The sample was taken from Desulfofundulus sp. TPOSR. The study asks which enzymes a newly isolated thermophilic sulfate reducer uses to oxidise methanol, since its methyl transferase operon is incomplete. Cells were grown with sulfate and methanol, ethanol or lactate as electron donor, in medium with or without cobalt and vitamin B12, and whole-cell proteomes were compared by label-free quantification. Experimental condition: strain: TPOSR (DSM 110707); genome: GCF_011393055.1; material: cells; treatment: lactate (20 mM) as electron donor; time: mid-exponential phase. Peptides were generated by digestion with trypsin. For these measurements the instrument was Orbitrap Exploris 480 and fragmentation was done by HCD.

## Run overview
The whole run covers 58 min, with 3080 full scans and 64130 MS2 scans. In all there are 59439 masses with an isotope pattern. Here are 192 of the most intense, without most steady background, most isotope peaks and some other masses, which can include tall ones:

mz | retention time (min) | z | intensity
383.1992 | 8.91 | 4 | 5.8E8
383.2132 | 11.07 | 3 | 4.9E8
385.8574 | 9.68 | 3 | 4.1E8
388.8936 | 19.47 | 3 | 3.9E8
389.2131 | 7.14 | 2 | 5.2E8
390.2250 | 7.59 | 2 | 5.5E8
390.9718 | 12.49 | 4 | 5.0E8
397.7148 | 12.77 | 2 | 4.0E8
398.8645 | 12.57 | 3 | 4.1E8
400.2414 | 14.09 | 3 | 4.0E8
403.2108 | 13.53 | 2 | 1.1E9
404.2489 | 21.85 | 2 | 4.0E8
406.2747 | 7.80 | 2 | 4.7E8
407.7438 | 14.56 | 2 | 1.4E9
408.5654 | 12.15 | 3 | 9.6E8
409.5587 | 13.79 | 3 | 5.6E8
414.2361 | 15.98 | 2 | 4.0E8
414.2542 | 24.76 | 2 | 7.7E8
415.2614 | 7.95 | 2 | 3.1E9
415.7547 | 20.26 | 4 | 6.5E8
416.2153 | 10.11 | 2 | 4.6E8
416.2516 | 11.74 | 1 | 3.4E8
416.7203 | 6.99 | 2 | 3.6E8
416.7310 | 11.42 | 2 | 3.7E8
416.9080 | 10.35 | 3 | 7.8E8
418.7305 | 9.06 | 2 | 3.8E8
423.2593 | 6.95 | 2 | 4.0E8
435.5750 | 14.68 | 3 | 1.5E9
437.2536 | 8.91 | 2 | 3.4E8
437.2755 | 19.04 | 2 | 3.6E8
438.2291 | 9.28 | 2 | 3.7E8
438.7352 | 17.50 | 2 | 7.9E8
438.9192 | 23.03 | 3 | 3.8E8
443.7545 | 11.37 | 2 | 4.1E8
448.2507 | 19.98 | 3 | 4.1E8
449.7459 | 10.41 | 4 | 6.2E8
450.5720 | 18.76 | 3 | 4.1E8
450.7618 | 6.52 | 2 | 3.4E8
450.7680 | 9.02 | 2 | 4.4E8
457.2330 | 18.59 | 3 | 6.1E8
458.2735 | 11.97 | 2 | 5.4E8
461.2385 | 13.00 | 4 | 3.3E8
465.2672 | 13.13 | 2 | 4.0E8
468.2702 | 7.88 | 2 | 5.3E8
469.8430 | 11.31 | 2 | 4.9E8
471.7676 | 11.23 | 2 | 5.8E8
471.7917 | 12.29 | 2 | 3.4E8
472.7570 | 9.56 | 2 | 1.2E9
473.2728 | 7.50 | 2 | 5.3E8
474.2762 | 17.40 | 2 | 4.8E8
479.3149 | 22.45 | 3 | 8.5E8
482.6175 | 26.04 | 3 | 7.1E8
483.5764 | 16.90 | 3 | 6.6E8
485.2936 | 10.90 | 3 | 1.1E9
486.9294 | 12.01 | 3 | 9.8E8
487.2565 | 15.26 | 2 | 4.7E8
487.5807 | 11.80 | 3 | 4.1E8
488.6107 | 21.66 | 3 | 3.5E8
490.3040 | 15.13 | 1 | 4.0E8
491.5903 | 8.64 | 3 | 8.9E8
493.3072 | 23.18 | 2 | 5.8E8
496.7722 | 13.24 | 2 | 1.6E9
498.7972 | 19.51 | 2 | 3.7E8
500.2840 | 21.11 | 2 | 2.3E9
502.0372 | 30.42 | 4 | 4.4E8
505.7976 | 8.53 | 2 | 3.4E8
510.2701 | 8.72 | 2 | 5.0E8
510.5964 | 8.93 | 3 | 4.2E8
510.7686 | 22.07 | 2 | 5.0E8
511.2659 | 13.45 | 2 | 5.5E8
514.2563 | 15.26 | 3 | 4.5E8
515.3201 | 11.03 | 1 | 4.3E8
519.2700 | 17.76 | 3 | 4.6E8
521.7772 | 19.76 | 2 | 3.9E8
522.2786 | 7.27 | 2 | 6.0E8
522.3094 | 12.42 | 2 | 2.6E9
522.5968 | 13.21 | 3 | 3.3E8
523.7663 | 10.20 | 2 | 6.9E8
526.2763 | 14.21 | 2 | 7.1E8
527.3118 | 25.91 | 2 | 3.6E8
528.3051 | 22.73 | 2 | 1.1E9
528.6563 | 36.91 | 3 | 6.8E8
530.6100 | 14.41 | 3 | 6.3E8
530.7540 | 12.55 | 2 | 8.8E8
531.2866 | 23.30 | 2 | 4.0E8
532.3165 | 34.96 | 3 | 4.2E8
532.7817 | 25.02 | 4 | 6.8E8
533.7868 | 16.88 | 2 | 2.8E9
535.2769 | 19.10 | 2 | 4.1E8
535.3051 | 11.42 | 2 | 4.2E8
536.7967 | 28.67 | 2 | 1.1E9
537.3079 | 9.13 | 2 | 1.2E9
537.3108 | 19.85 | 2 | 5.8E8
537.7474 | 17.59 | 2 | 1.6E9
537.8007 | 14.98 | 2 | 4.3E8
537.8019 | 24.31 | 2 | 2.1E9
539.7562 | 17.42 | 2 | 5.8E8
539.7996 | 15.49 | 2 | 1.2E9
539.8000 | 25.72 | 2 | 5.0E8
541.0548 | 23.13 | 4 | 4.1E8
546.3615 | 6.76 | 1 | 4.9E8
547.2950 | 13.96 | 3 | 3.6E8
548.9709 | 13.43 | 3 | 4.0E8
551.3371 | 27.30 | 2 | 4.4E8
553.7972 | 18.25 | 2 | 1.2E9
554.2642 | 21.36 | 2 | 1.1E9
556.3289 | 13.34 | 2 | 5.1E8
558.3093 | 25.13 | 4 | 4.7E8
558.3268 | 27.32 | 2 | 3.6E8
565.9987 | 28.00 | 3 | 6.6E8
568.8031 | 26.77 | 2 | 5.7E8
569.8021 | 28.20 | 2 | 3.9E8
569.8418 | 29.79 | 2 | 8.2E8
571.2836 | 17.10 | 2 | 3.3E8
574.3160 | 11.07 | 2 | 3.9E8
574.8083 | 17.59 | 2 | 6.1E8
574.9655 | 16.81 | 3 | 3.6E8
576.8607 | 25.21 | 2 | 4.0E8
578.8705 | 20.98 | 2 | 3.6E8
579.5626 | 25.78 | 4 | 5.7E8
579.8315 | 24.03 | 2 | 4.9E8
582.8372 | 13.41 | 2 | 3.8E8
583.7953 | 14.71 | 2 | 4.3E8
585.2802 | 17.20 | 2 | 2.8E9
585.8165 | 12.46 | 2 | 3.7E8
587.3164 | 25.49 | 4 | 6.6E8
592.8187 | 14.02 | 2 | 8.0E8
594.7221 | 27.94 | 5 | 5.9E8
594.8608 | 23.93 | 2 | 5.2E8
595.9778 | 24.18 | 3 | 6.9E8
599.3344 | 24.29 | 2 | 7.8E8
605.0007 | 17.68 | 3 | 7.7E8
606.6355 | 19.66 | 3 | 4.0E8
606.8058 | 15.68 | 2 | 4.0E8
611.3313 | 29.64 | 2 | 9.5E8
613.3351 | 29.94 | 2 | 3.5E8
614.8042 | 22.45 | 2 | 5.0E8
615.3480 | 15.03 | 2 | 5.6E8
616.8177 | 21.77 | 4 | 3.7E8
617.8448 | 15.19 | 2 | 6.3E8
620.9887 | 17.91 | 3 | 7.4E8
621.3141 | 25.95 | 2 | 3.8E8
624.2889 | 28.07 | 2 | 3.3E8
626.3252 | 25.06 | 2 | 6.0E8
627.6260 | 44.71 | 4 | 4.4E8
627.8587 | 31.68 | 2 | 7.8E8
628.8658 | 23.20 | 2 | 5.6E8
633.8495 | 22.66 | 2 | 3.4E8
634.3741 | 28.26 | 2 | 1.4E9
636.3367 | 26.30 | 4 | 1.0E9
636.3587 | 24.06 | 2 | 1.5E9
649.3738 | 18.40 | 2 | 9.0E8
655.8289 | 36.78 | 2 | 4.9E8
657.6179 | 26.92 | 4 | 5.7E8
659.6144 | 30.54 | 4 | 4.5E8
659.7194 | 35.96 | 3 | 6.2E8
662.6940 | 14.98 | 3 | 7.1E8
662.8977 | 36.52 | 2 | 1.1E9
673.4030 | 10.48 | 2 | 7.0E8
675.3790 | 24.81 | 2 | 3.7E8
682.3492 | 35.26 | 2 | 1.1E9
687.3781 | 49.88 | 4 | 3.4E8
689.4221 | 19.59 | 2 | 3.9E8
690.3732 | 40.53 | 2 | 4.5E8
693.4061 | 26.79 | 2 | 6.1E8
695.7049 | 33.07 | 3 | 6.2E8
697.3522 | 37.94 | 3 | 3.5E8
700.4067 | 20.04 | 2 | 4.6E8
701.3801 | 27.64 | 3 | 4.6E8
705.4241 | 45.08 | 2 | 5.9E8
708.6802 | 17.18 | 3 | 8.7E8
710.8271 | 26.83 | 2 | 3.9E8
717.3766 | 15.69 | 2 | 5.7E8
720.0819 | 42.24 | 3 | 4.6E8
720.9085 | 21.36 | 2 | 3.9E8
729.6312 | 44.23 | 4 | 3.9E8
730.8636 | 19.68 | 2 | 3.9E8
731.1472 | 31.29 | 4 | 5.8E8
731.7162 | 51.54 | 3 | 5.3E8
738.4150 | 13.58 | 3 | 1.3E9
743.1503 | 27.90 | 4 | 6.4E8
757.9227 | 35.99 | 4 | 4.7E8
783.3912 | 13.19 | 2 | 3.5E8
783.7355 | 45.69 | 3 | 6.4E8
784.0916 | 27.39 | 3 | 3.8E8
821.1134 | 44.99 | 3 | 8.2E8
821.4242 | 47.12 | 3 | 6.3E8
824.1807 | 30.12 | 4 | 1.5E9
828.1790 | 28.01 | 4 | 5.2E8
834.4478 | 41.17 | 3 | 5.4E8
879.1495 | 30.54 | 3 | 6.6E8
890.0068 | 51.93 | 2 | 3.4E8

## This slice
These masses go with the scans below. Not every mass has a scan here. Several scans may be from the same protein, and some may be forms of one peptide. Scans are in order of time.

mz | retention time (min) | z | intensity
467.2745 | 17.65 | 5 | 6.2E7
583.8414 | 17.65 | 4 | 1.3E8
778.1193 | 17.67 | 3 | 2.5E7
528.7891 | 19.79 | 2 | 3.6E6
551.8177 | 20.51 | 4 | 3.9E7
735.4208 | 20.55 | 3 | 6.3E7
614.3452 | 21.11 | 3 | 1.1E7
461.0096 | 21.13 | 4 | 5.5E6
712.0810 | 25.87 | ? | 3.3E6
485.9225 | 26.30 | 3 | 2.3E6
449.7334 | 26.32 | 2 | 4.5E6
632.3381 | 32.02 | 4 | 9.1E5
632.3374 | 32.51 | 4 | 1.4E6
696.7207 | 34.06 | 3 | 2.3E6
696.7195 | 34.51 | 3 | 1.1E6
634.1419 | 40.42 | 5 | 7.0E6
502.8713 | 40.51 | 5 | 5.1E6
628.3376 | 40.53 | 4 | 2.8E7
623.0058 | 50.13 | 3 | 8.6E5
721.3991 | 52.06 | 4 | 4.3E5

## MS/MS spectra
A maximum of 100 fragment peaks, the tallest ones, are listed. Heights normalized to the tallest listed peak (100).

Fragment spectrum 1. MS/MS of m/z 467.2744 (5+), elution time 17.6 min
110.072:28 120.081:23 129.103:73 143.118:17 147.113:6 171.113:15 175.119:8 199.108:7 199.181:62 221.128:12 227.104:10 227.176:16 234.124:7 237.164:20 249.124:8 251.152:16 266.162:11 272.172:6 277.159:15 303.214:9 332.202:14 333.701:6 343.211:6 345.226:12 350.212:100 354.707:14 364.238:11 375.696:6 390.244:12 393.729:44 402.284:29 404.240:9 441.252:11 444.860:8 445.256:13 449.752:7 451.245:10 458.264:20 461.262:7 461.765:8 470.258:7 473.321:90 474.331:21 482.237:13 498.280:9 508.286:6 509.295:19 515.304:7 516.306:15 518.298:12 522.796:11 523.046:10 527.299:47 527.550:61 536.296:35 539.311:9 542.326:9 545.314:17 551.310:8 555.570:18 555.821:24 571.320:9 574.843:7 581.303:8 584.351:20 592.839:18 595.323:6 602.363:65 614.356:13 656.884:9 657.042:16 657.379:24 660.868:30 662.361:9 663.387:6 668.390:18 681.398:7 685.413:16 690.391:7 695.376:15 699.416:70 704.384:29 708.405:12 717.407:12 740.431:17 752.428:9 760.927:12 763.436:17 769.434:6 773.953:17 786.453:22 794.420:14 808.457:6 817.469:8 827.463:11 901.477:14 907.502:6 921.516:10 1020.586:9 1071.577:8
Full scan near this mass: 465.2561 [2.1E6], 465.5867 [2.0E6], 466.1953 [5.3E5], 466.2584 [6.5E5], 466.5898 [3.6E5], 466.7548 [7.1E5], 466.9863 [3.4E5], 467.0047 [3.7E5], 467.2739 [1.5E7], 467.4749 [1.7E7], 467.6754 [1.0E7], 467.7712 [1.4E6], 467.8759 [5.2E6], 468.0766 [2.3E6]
Best match: ILHKTDVGGVKIGLDSPEAVRK
Confidence: very strong, 99%
Source protein: Acetyltransferase (SAMN02745219_01243, A0A1M6ELP2, Desulfofundulus thermosubterraneus)
Annotation: 147.113 is y1+ +K, 303.214 is y2+ +R, 402.284 is y3+ +V, 473.321 is y4+ +A, 237.164 is y4++, 602.363 is y5+ +E, 699.416 is y6+ +P, 350.212 is y6++, 786.453 is y7+ +S, 393.729 is y7++, 901.477 is y8+ +D, 451.245 is y8++, 1071.577 is y10+ +GL, 536.296 is y10++, 592.839 is y11++ +I, 656.884 is y12++ +K, 763.436 is y15++ +GGV, 509.295 is y15+++, 657.042 is y19+++, 227.176 is b2+ +IL, 364.238 is b3+ +H, 708.405 is b6+ +KTD, 354.707 is b6++, 404.240 is b7++ +V, 921.516 is b9+ +GG, 461.262 is b9++, 1020.586 is b10+ +V, 574.843 is b11++ +K, 773.953 is b15++, 516.306 is b15+++, 817.469 is b16++ +S, 545.314 is b16+++, 129.103 is y1-H2O+, 584.351 is y5-H2O+, 690.391 is b6-H2O+, 808.457 is b16-H2O++, 199.181 is a2+, 143.118 is IG-CO internal, 171.113 is IG internal, 199.108 is PE-CO internal, 227.104 is PE internal, 251.152 is LH internal, 266.162 is HK internal, 482.237 is HKTD internal, 110.072 is Imm-H, 657.379 is y19+++ iso1

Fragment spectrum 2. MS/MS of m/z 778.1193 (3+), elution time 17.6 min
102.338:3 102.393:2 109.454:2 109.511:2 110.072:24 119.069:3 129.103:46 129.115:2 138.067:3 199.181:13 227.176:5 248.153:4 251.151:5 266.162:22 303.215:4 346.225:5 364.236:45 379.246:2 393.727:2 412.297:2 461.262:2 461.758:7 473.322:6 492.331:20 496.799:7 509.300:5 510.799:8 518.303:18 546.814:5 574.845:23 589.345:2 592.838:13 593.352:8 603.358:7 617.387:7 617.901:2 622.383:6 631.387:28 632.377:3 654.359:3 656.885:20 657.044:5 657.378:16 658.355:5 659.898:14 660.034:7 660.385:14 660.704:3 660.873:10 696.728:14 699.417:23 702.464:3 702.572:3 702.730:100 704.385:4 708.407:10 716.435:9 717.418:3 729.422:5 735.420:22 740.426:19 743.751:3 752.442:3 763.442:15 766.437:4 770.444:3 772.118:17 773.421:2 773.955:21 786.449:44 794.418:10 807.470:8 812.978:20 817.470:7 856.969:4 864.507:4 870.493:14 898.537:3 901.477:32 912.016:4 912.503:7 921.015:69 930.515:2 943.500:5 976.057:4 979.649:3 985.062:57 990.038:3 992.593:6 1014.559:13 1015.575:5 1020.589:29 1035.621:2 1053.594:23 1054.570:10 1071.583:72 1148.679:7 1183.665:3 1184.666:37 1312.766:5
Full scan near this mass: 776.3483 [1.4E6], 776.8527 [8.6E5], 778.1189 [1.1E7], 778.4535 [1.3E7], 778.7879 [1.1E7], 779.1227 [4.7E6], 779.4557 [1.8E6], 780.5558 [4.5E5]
Same neutral mass as scan 1, at another charge and at about the same time. The peaks in common include that scan's y7+, y7++, y8+, y10+, y11++, y12++, y15++ and y19+++.
Best match: ILHKTDVGGVKIGLDSPEAVRK
Confidence: very strong, 99%
Source protein: Acetyltransferase (SAMN02745219_01243, A0A1M6ELP2, Desulfofundulus thermosubterraneus)
Annotation: 303.215 is y2+ +RK, 473.322 is y4+ +AV, 699.417 is y6+ +PE, 786.449 is y7+ +S, 393.727 is y7++, 901.477 is y8+ +D, 1014.559 is y9+ +L, 1071.583 is y10+ +G, 1184.666 is y11+ +I, 592.838 is y11++, 1312.766 is y12+ +K, 656.885 is y12++, 763.442 is y15++ +GGV, 812.978 is y16++ +V, 870.493 is y17++ +D, 921.015 is y18++ +T, 985.062 is y19++ +K, 657.044 is y19+++, 1053.594 is y20++ +H, 702.730 is y20+++, 740.426 is y21+++ +L, 227.176 is b2+ +IL, 364.236 is b3+ +H, 492.331 is b4+ +K, 708.407 is b6+ +TD, 807.470 is b7+ +V, 461.262 is b9++ +GG, 1020.589 is b10+ +V, 510.799 is b10++, 1148.679 is b11+ +K, 574.845 is b11++, 631.387 is b12++ +I, 659.898 is b13++ +G, 716.435 is b14++ +L, 773.955 is b15++ +D, 817.470 is b16++ +S, 930.515 is b18++ +PE, 1015.575 is b20++ +AV, 129.103 is y1-H2O+, 912.016 is y18-H2O++, 912.503 is y18-NH3++, 976.057 is y19-H2O++, 346.225 is b3-H2O+, 622.383 is b12-H2O++, 199.181 is a2+, 992.593 is a10+, 772.118 is prec-H2O+++, 251.151 is LH internal, 266.162 is HK internal, 379.246 is LHK internal, 110.072 is Imm-H, 129.115 is Imm-R

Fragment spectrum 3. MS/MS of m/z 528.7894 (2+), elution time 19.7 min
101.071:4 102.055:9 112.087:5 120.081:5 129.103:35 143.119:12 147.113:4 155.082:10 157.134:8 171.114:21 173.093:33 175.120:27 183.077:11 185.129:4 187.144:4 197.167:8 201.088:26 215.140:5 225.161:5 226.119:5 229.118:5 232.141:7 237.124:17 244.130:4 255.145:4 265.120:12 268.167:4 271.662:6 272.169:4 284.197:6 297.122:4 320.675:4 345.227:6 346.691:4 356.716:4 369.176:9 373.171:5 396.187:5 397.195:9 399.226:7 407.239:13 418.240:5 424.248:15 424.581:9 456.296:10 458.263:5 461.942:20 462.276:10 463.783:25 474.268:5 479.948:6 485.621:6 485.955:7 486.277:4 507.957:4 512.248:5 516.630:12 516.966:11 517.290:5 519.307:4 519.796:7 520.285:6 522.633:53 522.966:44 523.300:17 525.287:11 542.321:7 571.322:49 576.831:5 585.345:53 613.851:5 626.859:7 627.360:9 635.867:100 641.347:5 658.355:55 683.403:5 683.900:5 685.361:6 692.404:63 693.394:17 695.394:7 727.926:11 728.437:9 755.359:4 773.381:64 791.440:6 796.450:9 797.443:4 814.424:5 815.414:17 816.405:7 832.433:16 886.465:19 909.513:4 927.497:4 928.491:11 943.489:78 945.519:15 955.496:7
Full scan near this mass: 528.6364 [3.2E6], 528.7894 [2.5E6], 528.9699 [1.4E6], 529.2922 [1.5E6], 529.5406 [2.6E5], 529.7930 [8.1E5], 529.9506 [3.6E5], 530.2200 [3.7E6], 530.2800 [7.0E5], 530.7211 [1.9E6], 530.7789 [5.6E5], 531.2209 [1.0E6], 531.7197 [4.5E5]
Best match: IGLDSPEAVR
Confidence: very strong, 99%
Source protein: Acetyltransferase (SAMN02745219_01243, A0A1M6ELP2, Desulfofundulus thermosubterraneus)
Annotation: 175.120 is y1+ +R, 345.227 is y3+ +AV, 474.268 is y4+ +E, 571.322 is y5+ +P, 658.355 is y6+ +S, 773.381 is y7+ +D, 886.465 is y8+ +L, 943.489 is y9+ +G, 171.114 is b2+ +IG, 284.197 is b3+ +L, 399.226 is b4+ +D, 320.675 is y6-H2O++, 143.119 is a2+, 373.171 is GLDS internal, 102.055 is Imm-E, 112.087 is Imm-R-NH3

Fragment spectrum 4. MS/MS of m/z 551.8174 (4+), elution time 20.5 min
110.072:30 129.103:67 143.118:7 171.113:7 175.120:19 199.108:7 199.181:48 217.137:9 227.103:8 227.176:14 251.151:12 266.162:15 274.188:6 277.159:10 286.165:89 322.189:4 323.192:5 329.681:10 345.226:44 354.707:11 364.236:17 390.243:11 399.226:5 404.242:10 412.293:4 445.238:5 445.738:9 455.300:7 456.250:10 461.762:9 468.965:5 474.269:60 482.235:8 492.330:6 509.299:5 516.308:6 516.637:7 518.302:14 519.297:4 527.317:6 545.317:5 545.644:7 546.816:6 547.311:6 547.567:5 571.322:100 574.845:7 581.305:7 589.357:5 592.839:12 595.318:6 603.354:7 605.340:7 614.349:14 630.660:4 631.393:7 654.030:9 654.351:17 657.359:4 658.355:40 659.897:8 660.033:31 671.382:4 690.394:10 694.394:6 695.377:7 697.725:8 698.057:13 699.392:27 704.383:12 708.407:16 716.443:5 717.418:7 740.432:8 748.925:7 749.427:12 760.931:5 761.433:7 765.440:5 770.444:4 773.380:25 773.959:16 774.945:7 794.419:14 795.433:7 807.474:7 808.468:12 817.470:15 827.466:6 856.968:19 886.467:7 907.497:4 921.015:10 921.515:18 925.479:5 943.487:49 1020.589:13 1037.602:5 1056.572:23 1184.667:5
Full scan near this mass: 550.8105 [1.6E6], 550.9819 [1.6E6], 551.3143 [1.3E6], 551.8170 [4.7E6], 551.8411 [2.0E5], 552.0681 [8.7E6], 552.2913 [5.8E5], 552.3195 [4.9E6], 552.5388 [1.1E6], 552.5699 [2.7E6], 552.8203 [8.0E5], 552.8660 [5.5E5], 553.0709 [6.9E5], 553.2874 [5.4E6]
Compared with scan 1, the neutral mass is about 128.10 Da lighter. Recurring here: scan 1's b7++, b9+, b10+, b11++, b15++, b15+++, b16++ and b16+++. Shifted by that mass: scan 1's y2+ to 175.120 (y1+ here), y3+ to 274.188 (y2+ here), y4+ to 345.226 (y3+ here), y5+ to 474.269 (y4+ here), y6+ to 571.322 (y5+ here).
Best match: ILHKTDVGGVKIGLDSPEAVR
Confidence: very strong, 99%
Source protein: Acetyltransferase (SAMN02745219_01243, A0A1M6ELP2, Desulfofundulus thermosubterraneus)
Annotation: 175.120 is y1+ +R, 274.188 is y2+ +V, 345.226 is y3+ +A, 474.269 is y4+ +E, 571.322 is y5+ +P, 286.165 is y5++, 658.355 is y6+ +S, 329.681 is y6++, 773.380 is y7+ +D, 886.467 is y8+ +L, 943.487 is y9+ +G, 1056.572 is y10+ +I, 1184.667 is y11+ +K, 592.839 is y11++, 699.392 is y14++ +GGV, 748.925 is y15++ +V, 856.968 is y17++ +TD, 921.015 is y18++ +K, 614.349 is y18+++, 660.033 is y19+++ +H, 697.725 is y20+++ +L, 227.176 is b2+ +IL, 364.236 is b3+ +H, 492.330 is b4+ +K, 708.407 is b6+ +TD, 354.707 is b6++, 807.474 is b7+ +V, 404.242 is b7++, 921.515 is b9+ +GG, 1020.589 is b10+ +V, 574.845 is b11++ +K, 631.393 is b12++ +I, 659.897 is b13++ +G, 716.443 is b14++ +L, 773.959 is b15++ +D, 516.308 is b15+++, 817.470 is b16++ +S, 545.317 is b16+++, 277.159 is y5-H2O++, 925.479 is y9-H2O+, 690.394 is b6-H2O+, 765.440 is b15-NH3++, 808.468 is b16-H2O++, 199.181 is a2+, 547.311 is prec-H2O++++, 143.118 is IG-CO internal, 171.113 is IG internal, 199.108 is PE-CO internal, 227.103 is PE internal, 251.151 is LH internal, 266.162 is HK internal, 399.226 is IGLD internal, 412.293 is KIGL internal, 482.235 is HKTD internal, 110.072 is Imm-H, 547.567 is prec-H2O++++ iso1, 698.057 is y20+++ iso1, 749.427 is y15++ iso1

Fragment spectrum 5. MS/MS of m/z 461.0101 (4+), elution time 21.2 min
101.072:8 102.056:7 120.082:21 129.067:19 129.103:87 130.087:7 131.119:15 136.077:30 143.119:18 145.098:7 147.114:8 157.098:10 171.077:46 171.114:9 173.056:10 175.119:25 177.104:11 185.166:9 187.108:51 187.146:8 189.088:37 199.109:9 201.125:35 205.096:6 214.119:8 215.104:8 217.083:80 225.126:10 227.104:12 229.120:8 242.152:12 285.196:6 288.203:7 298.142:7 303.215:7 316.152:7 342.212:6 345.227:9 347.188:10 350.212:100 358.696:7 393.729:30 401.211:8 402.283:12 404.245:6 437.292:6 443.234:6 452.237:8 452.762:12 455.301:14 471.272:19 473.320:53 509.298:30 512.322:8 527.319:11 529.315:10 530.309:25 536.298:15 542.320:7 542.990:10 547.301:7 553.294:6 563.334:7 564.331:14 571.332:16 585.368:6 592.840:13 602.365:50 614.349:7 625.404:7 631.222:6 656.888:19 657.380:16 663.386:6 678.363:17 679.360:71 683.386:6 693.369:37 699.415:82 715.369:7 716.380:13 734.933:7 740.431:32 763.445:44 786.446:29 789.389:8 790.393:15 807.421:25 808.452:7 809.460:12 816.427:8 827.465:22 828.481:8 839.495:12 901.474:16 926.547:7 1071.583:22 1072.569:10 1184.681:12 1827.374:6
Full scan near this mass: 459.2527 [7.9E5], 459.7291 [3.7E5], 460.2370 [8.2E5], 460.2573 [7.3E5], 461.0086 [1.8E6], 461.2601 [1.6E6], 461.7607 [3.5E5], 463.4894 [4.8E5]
Relative to scan 1, the neutral mass is about 491.32 Da lighter. The peaks in common include scan 1's y7++, y8+, y10+, y10++, y11++, y12++, y15++ and y15+++. Moved by the same mass: scan 1's b6+ to 217.083 (b2+ here).
Best match: TDVGGVKIGLDSPEAVRK
Confidence: very strong, 99%
Source protein: Acetyltransferase (SAMN02745219_01243, A0A1M6ELP2, Desulfofundulus thermosubterraneus)
Annotation: 147.114 is y1+ +K, 303.215 is y2+ +R, 402.283 is y3+ +V, 473.320 is y4+ +A, 602.365 is y5+ +E, 699.415 is y6+ +P, 350.212 is y6++, 786.446 is y7+ +S, 393.729 is y7++, 901.474 is y8+ +D, 1071.583 is y10+ +GL, 536.298 is y10++, 1184.681 is y11+ +I, 592.840 is y11++, 656.888 is y12++ +K, 734.933 is y14++ +GV, 763.445 is y15++ +G, 509.298 is y15+++, 542.320 is y16+++ +V, 217.083 is b2+ +TD, 316.152 is b3+ +V, 827.465 is b9+, 129.103 is y1-H2O+, 130.087 is y1-NH3+, 298.142 is b3-H2O+, 809.460 is b9-H2O+, 189.088 is a2+, 614.349 is prec+++, 143.119 is IG-CO internal, 157.098 is VG internal, 171.114 is IG internal, 187.108 is DV-CO internal, 199.109 is PE-CO internal, 201.125 is LD-CO internal, 214.119 is VGG internal, 215.104 is DV internal, 227.104 is PE internal, 229.120 is LD internal, 285.196 is GVK internal, 342.212 is GGVK internal, 102.056 is Imm-E

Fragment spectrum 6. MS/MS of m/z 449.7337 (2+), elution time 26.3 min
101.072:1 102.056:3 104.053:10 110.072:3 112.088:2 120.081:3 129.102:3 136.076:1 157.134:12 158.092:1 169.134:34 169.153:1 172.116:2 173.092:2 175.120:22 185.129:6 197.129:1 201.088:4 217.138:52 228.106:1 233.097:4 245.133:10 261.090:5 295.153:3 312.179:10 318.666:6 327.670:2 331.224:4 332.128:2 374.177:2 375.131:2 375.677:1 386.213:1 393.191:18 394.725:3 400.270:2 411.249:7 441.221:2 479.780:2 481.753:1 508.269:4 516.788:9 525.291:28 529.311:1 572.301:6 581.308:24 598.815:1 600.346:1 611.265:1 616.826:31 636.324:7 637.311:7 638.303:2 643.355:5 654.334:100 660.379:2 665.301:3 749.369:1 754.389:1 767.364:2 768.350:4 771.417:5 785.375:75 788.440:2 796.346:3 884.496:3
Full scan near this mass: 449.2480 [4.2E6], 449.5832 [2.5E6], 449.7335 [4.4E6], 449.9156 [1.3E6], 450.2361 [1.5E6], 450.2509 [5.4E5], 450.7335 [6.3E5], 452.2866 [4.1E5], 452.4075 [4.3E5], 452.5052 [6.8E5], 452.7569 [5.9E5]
Best match: IMENVHR
Confidence: very strong, 99%
Source protein: Acetyltransferase (SAMN02745219_01243, A0A1M6ELP2, Desulfofundulus thermosubterraneus)
Annotation: 175.120 is y1+ +R, 312.179 is y2+ +H, 411.249 is y3+ +V, 525.291 is y4+ +N, 654.334 is y5+ +E, 327.670 is y5++, 785.375 is y6+ +M, 393.191 is y6++, 245.133 is b2+ +IM, 374.177 is b3+ +E, 158.092 is y1-NH3+, 295.153 is y2-NH3+, 508.269 is y4-NH3+, 636.324 is y5-H2O+, 637.311 is y5-NH3+, 318.666 is y5-H2O++, 767.364 is y6-H2O+, 768.350 is y6-NH3+, 217.138 is a2+, 441.221 is prec-NH3++, 233.097 is ME-CO internal, 261.090 is ME internal, 375.131 is MEN internal, 102.056 is Imm-E, 104.053 is Imm-M, 110.072 is Imm-H, 112.088 is Imm-R-NH3

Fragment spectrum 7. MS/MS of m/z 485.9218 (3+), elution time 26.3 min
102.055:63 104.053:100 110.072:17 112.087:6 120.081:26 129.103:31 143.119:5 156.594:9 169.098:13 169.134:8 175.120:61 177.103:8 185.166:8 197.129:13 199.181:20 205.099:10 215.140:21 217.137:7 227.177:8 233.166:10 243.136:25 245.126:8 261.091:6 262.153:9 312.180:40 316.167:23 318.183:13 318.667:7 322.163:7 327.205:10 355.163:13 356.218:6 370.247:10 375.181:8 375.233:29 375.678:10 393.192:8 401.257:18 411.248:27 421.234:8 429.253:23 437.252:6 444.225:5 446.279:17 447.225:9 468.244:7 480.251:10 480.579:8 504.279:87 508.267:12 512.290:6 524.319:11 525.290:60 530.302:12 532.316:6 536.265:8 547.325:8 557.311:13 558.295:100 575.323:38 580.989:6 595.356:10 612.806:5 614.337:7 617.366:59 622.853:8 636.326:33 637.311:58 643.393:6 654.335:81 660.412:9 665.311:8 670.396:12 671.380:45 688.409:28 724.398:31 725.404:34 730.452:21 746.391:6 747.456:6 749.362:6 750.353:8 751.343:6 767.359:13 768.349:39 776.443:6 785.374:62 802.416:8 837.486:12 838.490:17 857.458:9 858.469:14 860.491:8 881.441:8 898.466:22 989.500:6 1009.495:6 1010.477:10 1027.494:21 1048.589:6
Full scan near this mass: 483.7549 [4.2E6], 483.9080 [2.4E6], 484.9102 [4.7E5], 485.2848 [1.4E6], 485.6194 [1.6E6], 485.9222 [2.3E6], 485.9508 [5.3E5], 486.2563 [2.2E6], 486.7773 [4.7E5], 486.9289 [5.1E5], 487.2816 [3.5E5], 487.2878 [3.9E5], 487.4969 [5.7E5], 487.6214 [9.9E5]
Best match: unassigned

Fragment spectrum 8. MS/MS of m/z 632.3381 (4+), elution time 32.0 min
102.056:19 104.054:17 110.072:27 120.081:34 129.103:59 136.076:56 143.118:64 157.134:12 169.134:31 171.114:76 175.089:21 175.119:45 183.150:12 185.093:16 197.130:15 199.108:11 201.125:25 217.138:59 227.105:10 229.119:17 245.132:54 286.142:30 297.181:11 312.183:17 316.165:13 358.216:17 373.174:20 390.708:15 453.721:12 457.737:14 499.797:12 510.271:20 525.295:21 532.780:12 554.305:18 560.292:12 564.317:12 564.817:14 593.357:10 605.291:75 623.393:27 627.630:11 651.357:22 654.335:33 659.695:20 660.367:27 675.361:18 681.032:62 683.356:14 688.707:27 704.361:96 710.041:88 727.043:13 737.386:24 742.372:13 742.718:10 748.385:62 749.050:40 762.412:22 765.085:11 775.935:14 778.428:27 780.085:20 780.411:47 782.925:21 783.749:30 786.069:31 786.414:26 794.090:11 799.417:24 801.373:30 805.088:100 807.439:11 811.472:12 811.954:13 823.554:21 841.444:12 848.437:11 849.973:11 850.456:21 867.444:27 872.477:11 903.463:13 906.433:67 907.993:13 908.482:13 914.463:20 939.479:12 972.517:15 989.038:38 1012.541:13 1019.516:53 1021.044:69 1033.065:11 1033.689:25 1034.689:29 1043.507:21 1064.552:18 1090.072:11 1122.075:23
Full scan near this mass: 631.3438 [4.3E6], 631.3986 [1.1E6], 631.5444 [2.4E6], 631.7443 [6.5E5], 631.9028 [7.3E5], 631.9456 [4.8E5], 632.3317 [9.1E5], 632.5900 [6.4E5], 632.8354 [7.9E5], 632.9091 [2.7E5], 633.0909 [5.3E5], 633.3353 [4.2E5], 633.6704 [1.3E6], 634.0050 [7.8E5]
Relative to scan 6, this peptide measures about 1627.87 Da heavier. The peaks in common include that scan's y1+, y2+, y4+ and y5+.
Best match: IGLDSPEAVRKGFIEIM[Oxidation]ENVHR
Confidence: very strong, 99%
Source protein: Acetyltransferase (SAMN02745219_01243, A0A1M6ELP2, Desulfofundulus thermosubterraneus)
Annotation: 175.119 is y1+ +R, 312.183 is y2+ +H, 525.295 is y4+ +NV, 654.335 is y5+ +E, 801.373 is y6+ +M[Oxidation], 914.463 is y7+ +I, 457.737 is y7++, 1043.507 is y8+ +E, 872.477 is y14++, 907.993 is y15++ +A, 972.517 is y16++ +E, 1021.044 is y17++ +P, 681.032 is y17+++, 1064.552 is y18++ +S, 710.041 is y18+++, 1122.075 is y19++ +D, 748.385 is y19+++, 786.069 is y20+++ +L, 805.088 is y21+++ +G, 171.114 is b2+ +IG, 850.456 is y7-CH4SO+, 989.038 is y17-CH4SO++, 1012.541 is y17-NH3++, 1090.072 is y19-CH4SO++, 143.118 is a2+, 286.142 is GLD internal, 373.174 is GLDS internal, 102.056 is Imm-E, 104.054 is Imm-M, 110.072 is Imm-H, 120.081 is Imm-F

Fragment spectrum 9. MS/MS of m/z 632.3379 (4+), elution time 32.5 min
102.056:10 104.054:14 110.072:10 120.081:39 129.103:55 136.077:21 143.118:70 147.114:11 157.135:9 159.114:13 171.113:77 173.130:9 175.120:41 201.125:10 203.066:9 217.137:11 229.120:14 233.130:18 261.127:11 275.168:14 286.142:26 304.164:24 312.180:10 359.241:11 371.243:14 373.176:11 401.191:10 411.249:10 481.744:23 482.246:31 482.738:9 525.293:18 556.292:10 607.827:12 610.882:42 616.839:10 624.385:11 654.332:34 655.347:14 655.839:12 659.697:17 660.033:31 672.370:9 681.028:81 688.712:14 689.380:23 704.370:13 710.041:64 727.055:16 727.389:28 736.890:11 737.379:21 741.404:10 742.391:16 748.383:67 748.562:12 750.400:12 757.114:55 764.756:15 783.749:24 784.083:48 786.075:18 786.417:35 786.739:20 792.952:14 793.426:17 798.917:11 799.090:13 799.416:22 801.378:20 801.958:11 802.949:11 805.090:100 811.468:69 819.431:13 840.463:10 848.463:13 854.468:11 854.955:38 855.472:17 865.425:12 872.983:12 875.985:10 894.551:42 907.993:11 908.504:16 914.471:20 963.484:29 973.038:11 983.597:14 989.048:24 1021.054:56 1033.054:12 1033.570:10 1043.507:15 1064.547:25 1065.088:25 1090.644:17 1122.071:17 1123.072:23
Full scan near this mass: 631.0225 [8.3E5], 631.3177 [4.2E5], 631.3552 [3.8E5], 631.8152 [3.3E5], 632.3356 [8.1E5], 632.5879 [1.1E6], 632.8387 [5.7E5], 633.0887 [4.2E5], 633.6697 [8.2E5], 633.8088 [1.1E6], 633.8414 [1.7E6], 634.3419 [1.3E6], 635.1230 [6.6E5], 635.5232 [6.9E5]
The same precursor as scan 8 and at about the same time. The peaks in common include that scan's y17++, y17+++, y18++, y18+++, y19++, y19+++, y20+++ and y21+++.
Best match: IGLDSPEAVRKGFIEIM[Oxidation]ENVHR
Confidence: very strong, 99%
Source protein: Acetyltransferase (SAMN02745219_01243, A0A1M6ELP2, Desulfofundulus thermosubterraneus)
Annotation: 175.120 is y1+ +R, 312.180 is y2+ +H, 411.249 is y3+ +V, 525.293 is y4+ +N, 654.332 is y5+ +E, 801.378 is y6+ +M[Oxidation], 401.191 is y6++, 914.471 is y7+ +I, 1043.507 is y8+ +E, 907.993 is y15++, 1021.054 is y17++ +PE, 681.028 is y17+++, 1064.547 is y18++ +S, 710.041 is y18+++, 1122.071 is y19++ +D, 748.383 is y19+++, 786.075 is y20+++ +L, 805.090 is y21+++ +G, 171.113 is b2+ +IG, 989.048 is y17-CH4SO++, 854.468 is b16-H2O++, 143.118 is a2+, 286.142 is GLD internal, 373.176 is GLDS internal, 102.056 is Imm-E, 104.054 is Imm-M, 110.072 is Imm-H, 120.081 is Imm-F, 786.417 is y20+++ iso1

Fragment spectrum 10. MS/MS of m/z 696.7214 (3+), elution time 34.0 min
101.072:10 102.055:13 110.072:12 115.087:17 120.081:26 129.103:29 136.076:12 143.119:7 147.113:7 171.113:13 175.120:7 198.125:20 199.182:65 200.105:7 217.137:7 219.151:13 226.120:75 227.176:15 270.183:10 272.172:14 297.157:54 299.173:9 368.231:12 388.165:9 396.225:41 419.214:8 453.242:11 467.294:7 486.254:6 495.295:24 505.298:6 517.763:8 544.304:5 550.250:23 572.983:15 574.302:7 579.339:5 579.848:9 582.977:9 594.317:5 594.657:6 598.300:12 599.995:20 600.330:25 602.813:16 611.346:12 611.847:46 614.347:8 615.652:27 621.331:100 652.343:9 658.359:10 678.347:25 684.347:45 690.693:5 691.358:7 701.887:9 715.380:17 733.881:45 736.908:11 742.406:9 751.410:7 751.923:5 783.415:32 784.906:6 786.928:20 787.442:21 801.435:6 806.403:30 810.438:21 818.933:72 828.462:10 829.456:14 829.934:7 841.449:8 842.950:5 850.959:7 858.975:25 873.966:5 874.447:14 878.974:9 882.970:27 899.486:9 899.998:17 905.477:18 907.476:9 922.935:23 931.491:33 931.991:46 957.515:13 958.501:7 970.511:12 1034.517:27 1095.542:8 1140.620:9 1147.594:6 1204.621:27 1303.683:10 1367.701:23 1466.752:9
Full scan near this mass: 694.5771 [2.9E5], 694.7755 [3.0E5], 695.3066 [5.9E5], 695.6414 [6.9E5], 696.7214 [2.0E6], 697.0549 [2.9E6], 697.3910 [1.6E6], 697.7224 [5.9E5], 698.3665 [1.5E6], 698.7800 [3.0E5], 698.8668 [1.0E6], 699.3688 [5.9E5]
Best match: no peptide assigned

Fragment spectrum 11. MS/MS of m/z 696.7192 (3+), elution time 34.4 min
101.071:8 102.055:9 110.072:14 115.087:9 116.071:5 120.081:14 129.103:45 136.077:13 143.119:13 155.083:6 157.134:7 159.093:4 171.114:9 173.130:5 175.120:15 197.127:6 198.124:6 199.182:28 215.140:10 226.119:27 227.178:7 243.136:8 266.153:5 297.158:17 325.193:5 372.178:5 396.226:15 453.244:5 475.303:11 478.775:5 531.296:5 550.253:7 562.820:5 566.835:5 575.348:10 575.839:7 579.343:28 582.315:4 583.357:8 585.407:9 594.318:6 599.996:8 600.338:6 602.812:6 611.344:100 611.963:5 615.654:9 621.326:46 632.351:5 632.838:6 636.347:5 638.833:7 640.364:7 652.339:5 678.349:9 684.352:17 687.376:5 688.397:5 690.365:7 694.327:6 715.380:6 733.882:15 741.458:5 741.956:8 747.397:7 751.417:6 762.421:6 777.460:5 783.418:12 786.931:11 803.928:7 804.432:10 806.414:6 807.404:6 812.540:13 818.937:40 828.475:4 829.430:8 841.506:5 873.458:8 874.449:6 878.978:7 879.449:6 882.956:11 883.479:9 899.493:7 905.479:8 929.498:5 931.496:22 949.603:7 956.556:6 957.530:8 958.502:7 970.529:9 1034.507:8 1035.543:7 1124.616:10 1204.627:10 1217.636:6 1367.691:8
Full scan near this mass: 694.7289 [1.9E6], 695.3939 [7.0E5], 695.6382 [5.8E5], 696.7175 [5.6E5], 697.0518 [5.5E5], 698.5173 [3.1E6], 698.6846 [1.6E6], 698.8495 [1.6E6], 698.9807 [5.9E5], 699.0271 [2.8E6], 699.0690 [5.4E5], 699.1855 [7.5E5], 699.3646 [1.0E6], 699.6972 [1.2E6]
Best match: unassigned

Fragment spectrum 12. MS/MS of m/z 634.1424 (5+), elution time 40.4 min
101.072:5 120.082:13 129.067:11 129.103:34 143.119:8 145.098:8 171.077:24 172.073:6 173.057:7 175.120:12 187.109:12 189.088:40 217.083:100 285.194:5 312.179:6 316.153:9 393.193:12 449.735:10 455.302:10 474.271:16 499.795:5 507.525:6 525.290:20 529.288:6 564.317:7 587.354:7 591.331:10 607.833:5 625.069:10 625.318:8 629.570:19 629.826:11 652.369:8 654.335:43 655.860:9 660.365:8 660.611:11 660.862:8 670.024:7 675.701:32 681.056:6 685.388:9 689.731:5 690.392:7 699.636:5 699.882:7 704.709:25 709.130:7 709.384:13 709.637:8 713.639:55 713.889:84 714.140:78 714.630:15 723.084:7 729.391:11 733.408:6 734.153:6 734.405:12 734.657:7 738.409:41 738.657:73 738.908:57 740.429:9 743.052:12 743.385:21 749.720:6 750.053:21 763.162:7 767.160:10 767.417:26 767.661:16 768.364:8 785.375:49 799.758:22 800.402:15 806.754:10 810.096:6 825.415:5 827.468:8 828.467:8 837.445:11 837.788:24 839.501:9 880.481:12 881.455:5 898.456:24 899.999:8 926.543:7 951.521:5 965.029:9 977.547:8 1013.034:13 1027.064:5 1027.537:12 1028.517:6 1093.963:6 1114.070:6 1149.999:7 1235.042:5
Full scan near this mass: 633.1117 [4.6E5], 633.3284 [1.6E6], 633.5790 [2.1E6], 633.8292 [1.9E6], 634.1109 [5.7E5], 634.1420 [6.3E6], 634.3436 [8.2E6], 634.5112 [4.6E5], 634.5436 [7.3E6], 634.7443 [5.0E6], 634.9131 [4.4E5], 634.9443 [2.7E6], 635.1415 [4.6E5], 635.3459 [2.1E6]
Relative to scan 5, the neutral mass is about 1325.66 Da heavier. Shared peaks include that scan's b2+, b3+ and b9+. Moved by the same mass, divided by the ion's charge: scan 5's y6++ to 1013.034 (y17++ here).
Best match: TDVGGVKIGLDSPEAVRKGFIEIMENVHR
Confidence: very strong, 99%
Source protein: Acetyltransferase (SAMN02745219_01243, A0A1M6ELP2, Desulfofundulus thermosubterraneus)
Annotation: 175.120 is y1+ +R, 312.179 is y2+ +H, 525.290 is y4+ +NV, 654.335 is y5+ +E, 785.375 is y6+ +M, 393.193 is y6++, 898.456 is y7+ +I, 449.735 is y7++, 899.999 is y15++, 1013.034 is y17++ +PE, 675.701 is y17+++, 704.709 is y18+++ +S, 1114.070 is y19++ +D, 743.052 is y19+++, 799.758 is y21+++ +GL, 837.445 is y22+++ +I, 217.083 is b2+ +TD, 316.153 is b3+ +V, 827.468 is b9+, 768.364 is y6-NH3+, 189.088 is a2+, 285.194 is GVK internal, 120.082 is Imm-F, 743.385 is y19+++ iso1, 828.467 is b9+ iso1

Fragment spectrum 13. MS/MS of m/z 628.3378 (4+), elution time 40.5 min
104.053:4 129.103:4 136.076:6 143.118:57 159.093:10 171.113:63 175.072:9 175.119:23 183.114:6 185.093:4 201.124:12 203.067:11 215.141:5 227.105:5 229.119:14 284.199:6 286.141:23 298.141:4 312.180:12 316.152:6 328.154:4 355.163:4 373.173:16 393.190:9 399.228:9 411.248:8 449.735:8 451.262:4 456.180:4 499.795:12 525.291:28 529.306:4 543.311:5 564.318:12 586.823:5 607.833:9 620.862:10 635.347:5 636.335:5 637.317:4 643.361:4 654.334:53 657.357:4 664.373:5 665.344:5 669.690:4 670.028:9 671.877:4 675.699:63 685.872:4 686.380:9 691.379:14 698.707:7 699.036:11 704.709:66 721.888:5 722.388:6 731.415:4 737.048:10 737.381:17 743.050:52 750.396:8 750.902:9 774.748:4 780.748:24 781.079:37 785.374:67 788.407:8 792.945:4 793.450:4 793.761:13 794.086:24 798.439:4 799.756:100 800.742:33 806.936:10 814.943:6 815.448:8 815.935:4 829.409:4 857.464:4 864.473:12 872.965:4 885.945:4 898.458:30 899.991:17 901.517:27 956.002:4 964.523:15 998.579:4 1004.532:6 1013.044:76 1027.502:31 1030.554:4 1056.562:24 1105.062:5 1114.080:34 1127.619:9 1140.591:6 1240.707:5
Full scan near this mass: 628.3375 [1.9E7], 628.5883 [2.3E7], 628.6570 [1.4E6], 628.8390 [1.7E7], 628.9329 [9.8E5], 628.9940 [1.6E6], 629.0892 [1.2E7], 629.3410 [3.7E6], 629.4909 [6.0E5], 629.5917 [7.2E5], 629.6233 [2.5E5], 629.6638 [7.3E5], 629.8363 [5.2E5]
Against scan 9, the neutral mass is about 16.00 Da lighter. Shared peaks include that scan's b2+, y1+, y2+, y3+, y4+ and y5+. Moved by the same mass, divided by the ion's charge: that scan's y6+ to 785.374, y6++ to 393.190, y7+ to 898.458, y8+ to 1027.502, y15++ to 899.991.
Best match: IGLDSPEAVRKGFIEIMENVHR
Confidence: very strong, 99%
Source protein: Acetyltransferase (SAMN02745219_01243, A0A1M6ELP2, Desulfofundulus thermosubterraneus)
Annotation: 175.119 is y1+ +R, 312.180 is y2+ +H, 411.248 is y3+ +V, 525.291 is y4+ +N, 654.334 is y5+ +E, 785.374 is y6+ +M, 393.190 is y6++, 898.458 is y7+ +I, 449.735 is y7++, 1027.502 is y8+ +E, 1140.591 is y9+ +I, 814.943 is y13++, 864.473 is y14++ +V, 899.991 is y15++ +A, 964.523 is y16++ +E, 1013.044 is y17++ +P, 675.699 is y17+++, 1056.562 is y18++ +S, 704.709 is y18+++, 1114.080 is y19++ +D, 743.050 is y19+++, 780.748 is y20+++ +L, 799.756 is y21+++ +G, 171.113 is b2+ +IG, 284.199 is b3+ +L, 399.228 is b4+ +D, 685.872 is b13++, 806.936 is b15++ +IE, 636.335 is y5-H2O+, 637.317 is y5-NH3+, 956.002 is y16-NH3++, 1004.532 is y17-NH3++, 1105.062 is y19-H2O++, 798.439 is b15-NH3++, 143.118 is a2+, 175.072 is DS-CO internal, 185.093 is SP internal, 201.124 is LD-CO internal, 203.067 is DS internal, 227.105 is PE internal, 229.119 is LD internal, 286.141 is GLD internal, 298.141 is PEA internal, 316.152 is LDS internal, 373.173 is GLDS internal, 104.053 is Imm-M, 781.079 is y20+++ iso1, 815.448 is y13++ iso1

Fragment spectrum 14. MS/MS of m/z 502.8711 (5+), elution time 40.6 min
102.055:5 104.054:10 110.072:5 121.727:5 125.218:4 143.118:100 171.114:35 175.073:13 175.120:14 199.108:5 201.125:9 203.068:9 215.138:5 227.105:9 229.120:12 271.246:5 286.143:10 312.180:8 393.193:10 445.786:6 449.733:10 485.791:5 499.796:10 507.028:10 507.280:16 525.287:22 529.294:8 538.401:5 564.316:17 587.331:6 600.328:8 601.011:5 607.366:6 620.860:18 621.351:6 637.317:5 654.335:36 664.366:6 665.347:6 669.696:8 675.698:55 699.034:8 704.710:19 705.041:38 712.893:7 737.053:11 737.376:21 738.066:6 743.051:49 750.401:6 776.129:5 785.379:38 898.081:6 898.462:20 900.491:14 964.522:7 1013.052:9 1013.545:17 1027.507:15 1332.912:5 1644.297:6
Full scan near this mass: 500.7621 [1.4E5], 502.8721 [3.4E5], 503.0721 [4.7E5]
The same neutral mass as scan 13, in a different charge state and at about the same time. Recurring here: scan 13's y7+, y7++, y8+, y16++, y17++, y17+++, y18+++ and y19+++.
Best match: IGLDSPEAVRKGFIEIMENVHR
Confidence: very strong, 99%
Source protein: Acetyltransferase (SAMN02745219_01243, A0A1M6ELP2, Desulfofundulus thermosubterraneus)
Annotation: 175.120 is y1+ +R, 312.180 is y2+ +H, 525.287 is y4+ +NV, 654.335 is y5+ +E, 785.379 is y6+ +M, 393.193 is y6++, 898.462 is y7+ +I, 449.733 is y7++, 1027.507 is y8+ +E, 600.328 is y15+++, 964.522 is y16++ +E, 1013.052 is y17++ +P, 675.698 is y17+++, 704.710 is y18+++ +S, 743.051 is y19+++ +D, 171.114 is b2+ +IG, 507.280 is y4-H2O+, 637.317 is y5-NH3+, 143.118 is a2+, 175.073 is DS-CO internal, 199.108 is PE-CO internal, 201.125 is LD-CO internal, 203.068 is DS internal, 227.105 is PE internal, 229.120 is LD internal, 286.143 is GLD internal, 102.055 is Imm-E, 104.054 is Imm-M, 110.072 is Imm-H, 705.041 is y18+++ iso1, 1013.545 is y17++ iso1

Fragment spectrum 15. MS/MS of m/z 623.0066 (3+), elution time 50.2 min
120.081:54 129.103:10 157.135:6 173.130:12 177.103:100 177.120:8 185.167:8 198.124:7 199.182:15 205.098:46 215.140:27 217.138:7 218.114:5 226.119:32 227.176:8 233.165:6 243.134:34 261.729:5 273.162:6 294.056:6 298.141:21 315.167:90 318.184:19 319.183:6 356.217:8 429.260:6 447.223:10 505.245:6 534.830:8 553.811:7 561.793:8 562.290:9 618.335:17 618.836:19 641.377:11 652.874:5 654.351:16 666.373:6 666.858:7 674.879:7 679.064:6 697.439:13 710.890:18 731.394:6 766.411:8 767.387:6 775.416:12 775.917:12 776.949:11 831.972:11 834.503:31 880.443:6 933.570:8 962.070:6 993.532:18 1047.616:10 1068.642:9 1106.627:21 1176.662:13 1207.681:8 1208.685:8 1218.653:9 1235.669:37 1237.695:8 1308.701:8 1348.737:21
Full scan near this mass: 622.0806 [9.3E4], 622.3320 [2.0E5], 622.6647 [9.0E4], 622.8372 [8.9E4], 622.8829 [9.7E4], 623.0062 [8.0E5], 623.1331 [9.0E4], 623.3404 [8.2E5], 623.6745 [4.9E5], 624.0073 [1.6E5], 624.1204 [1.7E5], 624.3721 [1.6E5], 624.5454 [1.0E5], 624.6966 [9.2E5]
Best match: GFIEIMENVHRLLPQA
Confidence: very strong, 99%
Source protein: Acetyltransferase (SAMN02745219_01243, A0A1M6ELP2, Desulfofundulus thermosubterraneus)
Annotation: 218.114 is y2+ +QA, 315.167 is y3+ +P, 697.439 is y6+ +RLL, 834.503 is y7+ +H, 933.570 is y8+ +V, 1047.616 is y9+ +N, 1176.662 is y10+ +E, 654.351 is y11++ +M, 710.890 is y12++ +I, 775.416 is y13++ +E, 831.972 is y14++ +I, 205.098 is b2+ +GF, 318.184 is b3+ +I, 447.223 is b4+ +E, 298.141 is y3-NH3+, 766.411 is y13-H2O++, 177.103 is a2+, 198.124 is PQ-CO internal, 199.182 is LL-CO internal, 215.140 is IE-CO internal, 226.119 is PQ internal, 227.176 is LL internal, 243.134 is IE internal, 356.217 is IEI internal, 120.081 is Imm-F, 775.917 is y13++ iso1

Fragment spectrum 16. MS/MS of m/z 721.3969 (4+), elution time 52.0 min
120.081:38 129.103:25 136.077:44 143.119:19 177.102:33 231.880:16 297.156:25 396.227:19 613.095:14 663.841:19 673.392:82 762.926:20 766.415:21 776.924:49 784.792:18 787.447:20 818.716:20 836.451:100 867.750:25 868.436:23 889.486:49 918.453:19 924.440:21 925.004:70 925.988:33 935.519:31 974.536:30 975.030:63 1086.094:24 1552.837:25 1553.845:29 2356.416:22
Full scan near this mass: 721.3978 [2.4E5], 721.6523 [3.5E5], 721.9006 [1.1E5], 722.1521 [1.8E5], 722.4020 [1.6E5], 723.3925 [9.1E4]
Best match: GFIEIMENVHRLLPQAVVYGIEVQK
Confidence: strong, 90%
Source protein: Acetyltransferase (SAMN02745219_01243, A0A1M6ELP2, Desulfofundulus thermosubterraneus)
Annotation: 673.392 is y6+, 836.451 is y7+ +Y, 935.519 is y8+ +V, 663.841 is b11++, 1552.837 is b13+ +LL, 776.924 is b13++, 889.486 is b15++ +PQ, 925.004 is b16++ +A, 974.536 is b17++ +V, 129.103 is y1-H2O+, 177.102 is a2+, 297.156 is PQA internal, 396.227 is PQAV internal, 120.081 is Imm-F, 136.077 is Imm-Y, 975.030 is b17++ iso1, 1553.845 is b13+ iso1

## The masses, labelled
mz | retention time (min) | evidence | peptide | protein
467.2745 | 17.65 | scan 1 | ILHKTDVGGVKIGLDSPEAVRK | Acetyltransferase (A0A1M6ELP2)
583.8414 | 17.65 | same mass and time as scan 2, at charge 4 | ILHKTDVGGVKIGLDSPEAVRK | Acetyltransferase (A0A1M6ELP2)
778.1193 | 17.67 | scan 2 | ILHKTDVGGVKIGLDSPEAVRK | Acetyltransferase (A0A1M6ELP2)
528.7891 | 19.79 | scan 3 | IGLDSPEAVR | Acetyltransferase (A0A1M6ELP2)
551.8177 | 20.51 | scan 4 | ILHKTDVGGVKIGLDSPEAVR | Acetyltransferase (A0A1M6ELP2)
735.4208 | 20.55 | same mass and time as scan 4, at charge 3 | ILHKTDVGGVKIGLDSPEAVR | Acetyltransferase (A0A1M6ELP2)
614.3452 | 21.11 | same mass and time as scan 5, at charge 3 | TDVGGVKIGLDSPEAVRK | Acetyltransferase (A0A1M6ELP2)
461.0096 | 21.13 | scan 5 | TDVGGVKIGLDSPEAVRK | Acetyltransferase (A0A1M6ELP2)
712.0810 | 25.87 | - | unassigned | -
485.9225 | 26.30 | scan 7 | unassigned | -
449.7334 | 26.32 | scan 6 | IMENVHR | Acetyltransferase (A0A1M6ELP2)
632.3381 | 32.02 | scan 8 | IGLDSPEAVRKGFIEIM[Oxidation]ENVHR | Acetyltransferase (A0A1M6ELP2)
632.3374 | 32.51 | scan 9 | IGLDSPEAVRKGFIEIM[Oxidation]ENVHR | Acetyltransferase (A0A1M6ELP2)
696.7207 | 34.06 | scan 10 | unassigned | -
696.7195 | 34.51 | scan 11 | unassigned | -
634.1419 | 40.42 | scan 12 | TDVGGVKIGLDSPEAVRKGFIEIMENVHR | Acetyltransferase (A0A1M6ELP2)
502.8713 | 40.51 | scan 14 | IGLDSPEAVRKGFIEIMENVHR | Acetyltransferase (A0A1M6ELP2)
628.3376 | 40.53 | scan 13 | IGLDSPEAVRKGFIEIMENVHR | Acetyltransferase (A0A1M6ELP2)
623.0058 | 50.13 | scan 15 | GFIEIMENVHRLLPQA | Acetyltransferase (A0A1M6ELP2)
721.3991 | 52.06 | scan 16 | GFIEIMENVHRLLPQAVVYGIEVQK | Acetyltransferase (A0A1M6ELP2)

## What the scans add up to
- Scans 1, 2, 3, 4, 5, 6, 8, 9, 12, 13, 14, 15 and 16: 9 peptides of Acetyltransferase (SAMN02745219_01243, A0A1M6ELP2, Desulfofundulus thermosubterraneus). These scans cover residues 506-552 of its 671 residues.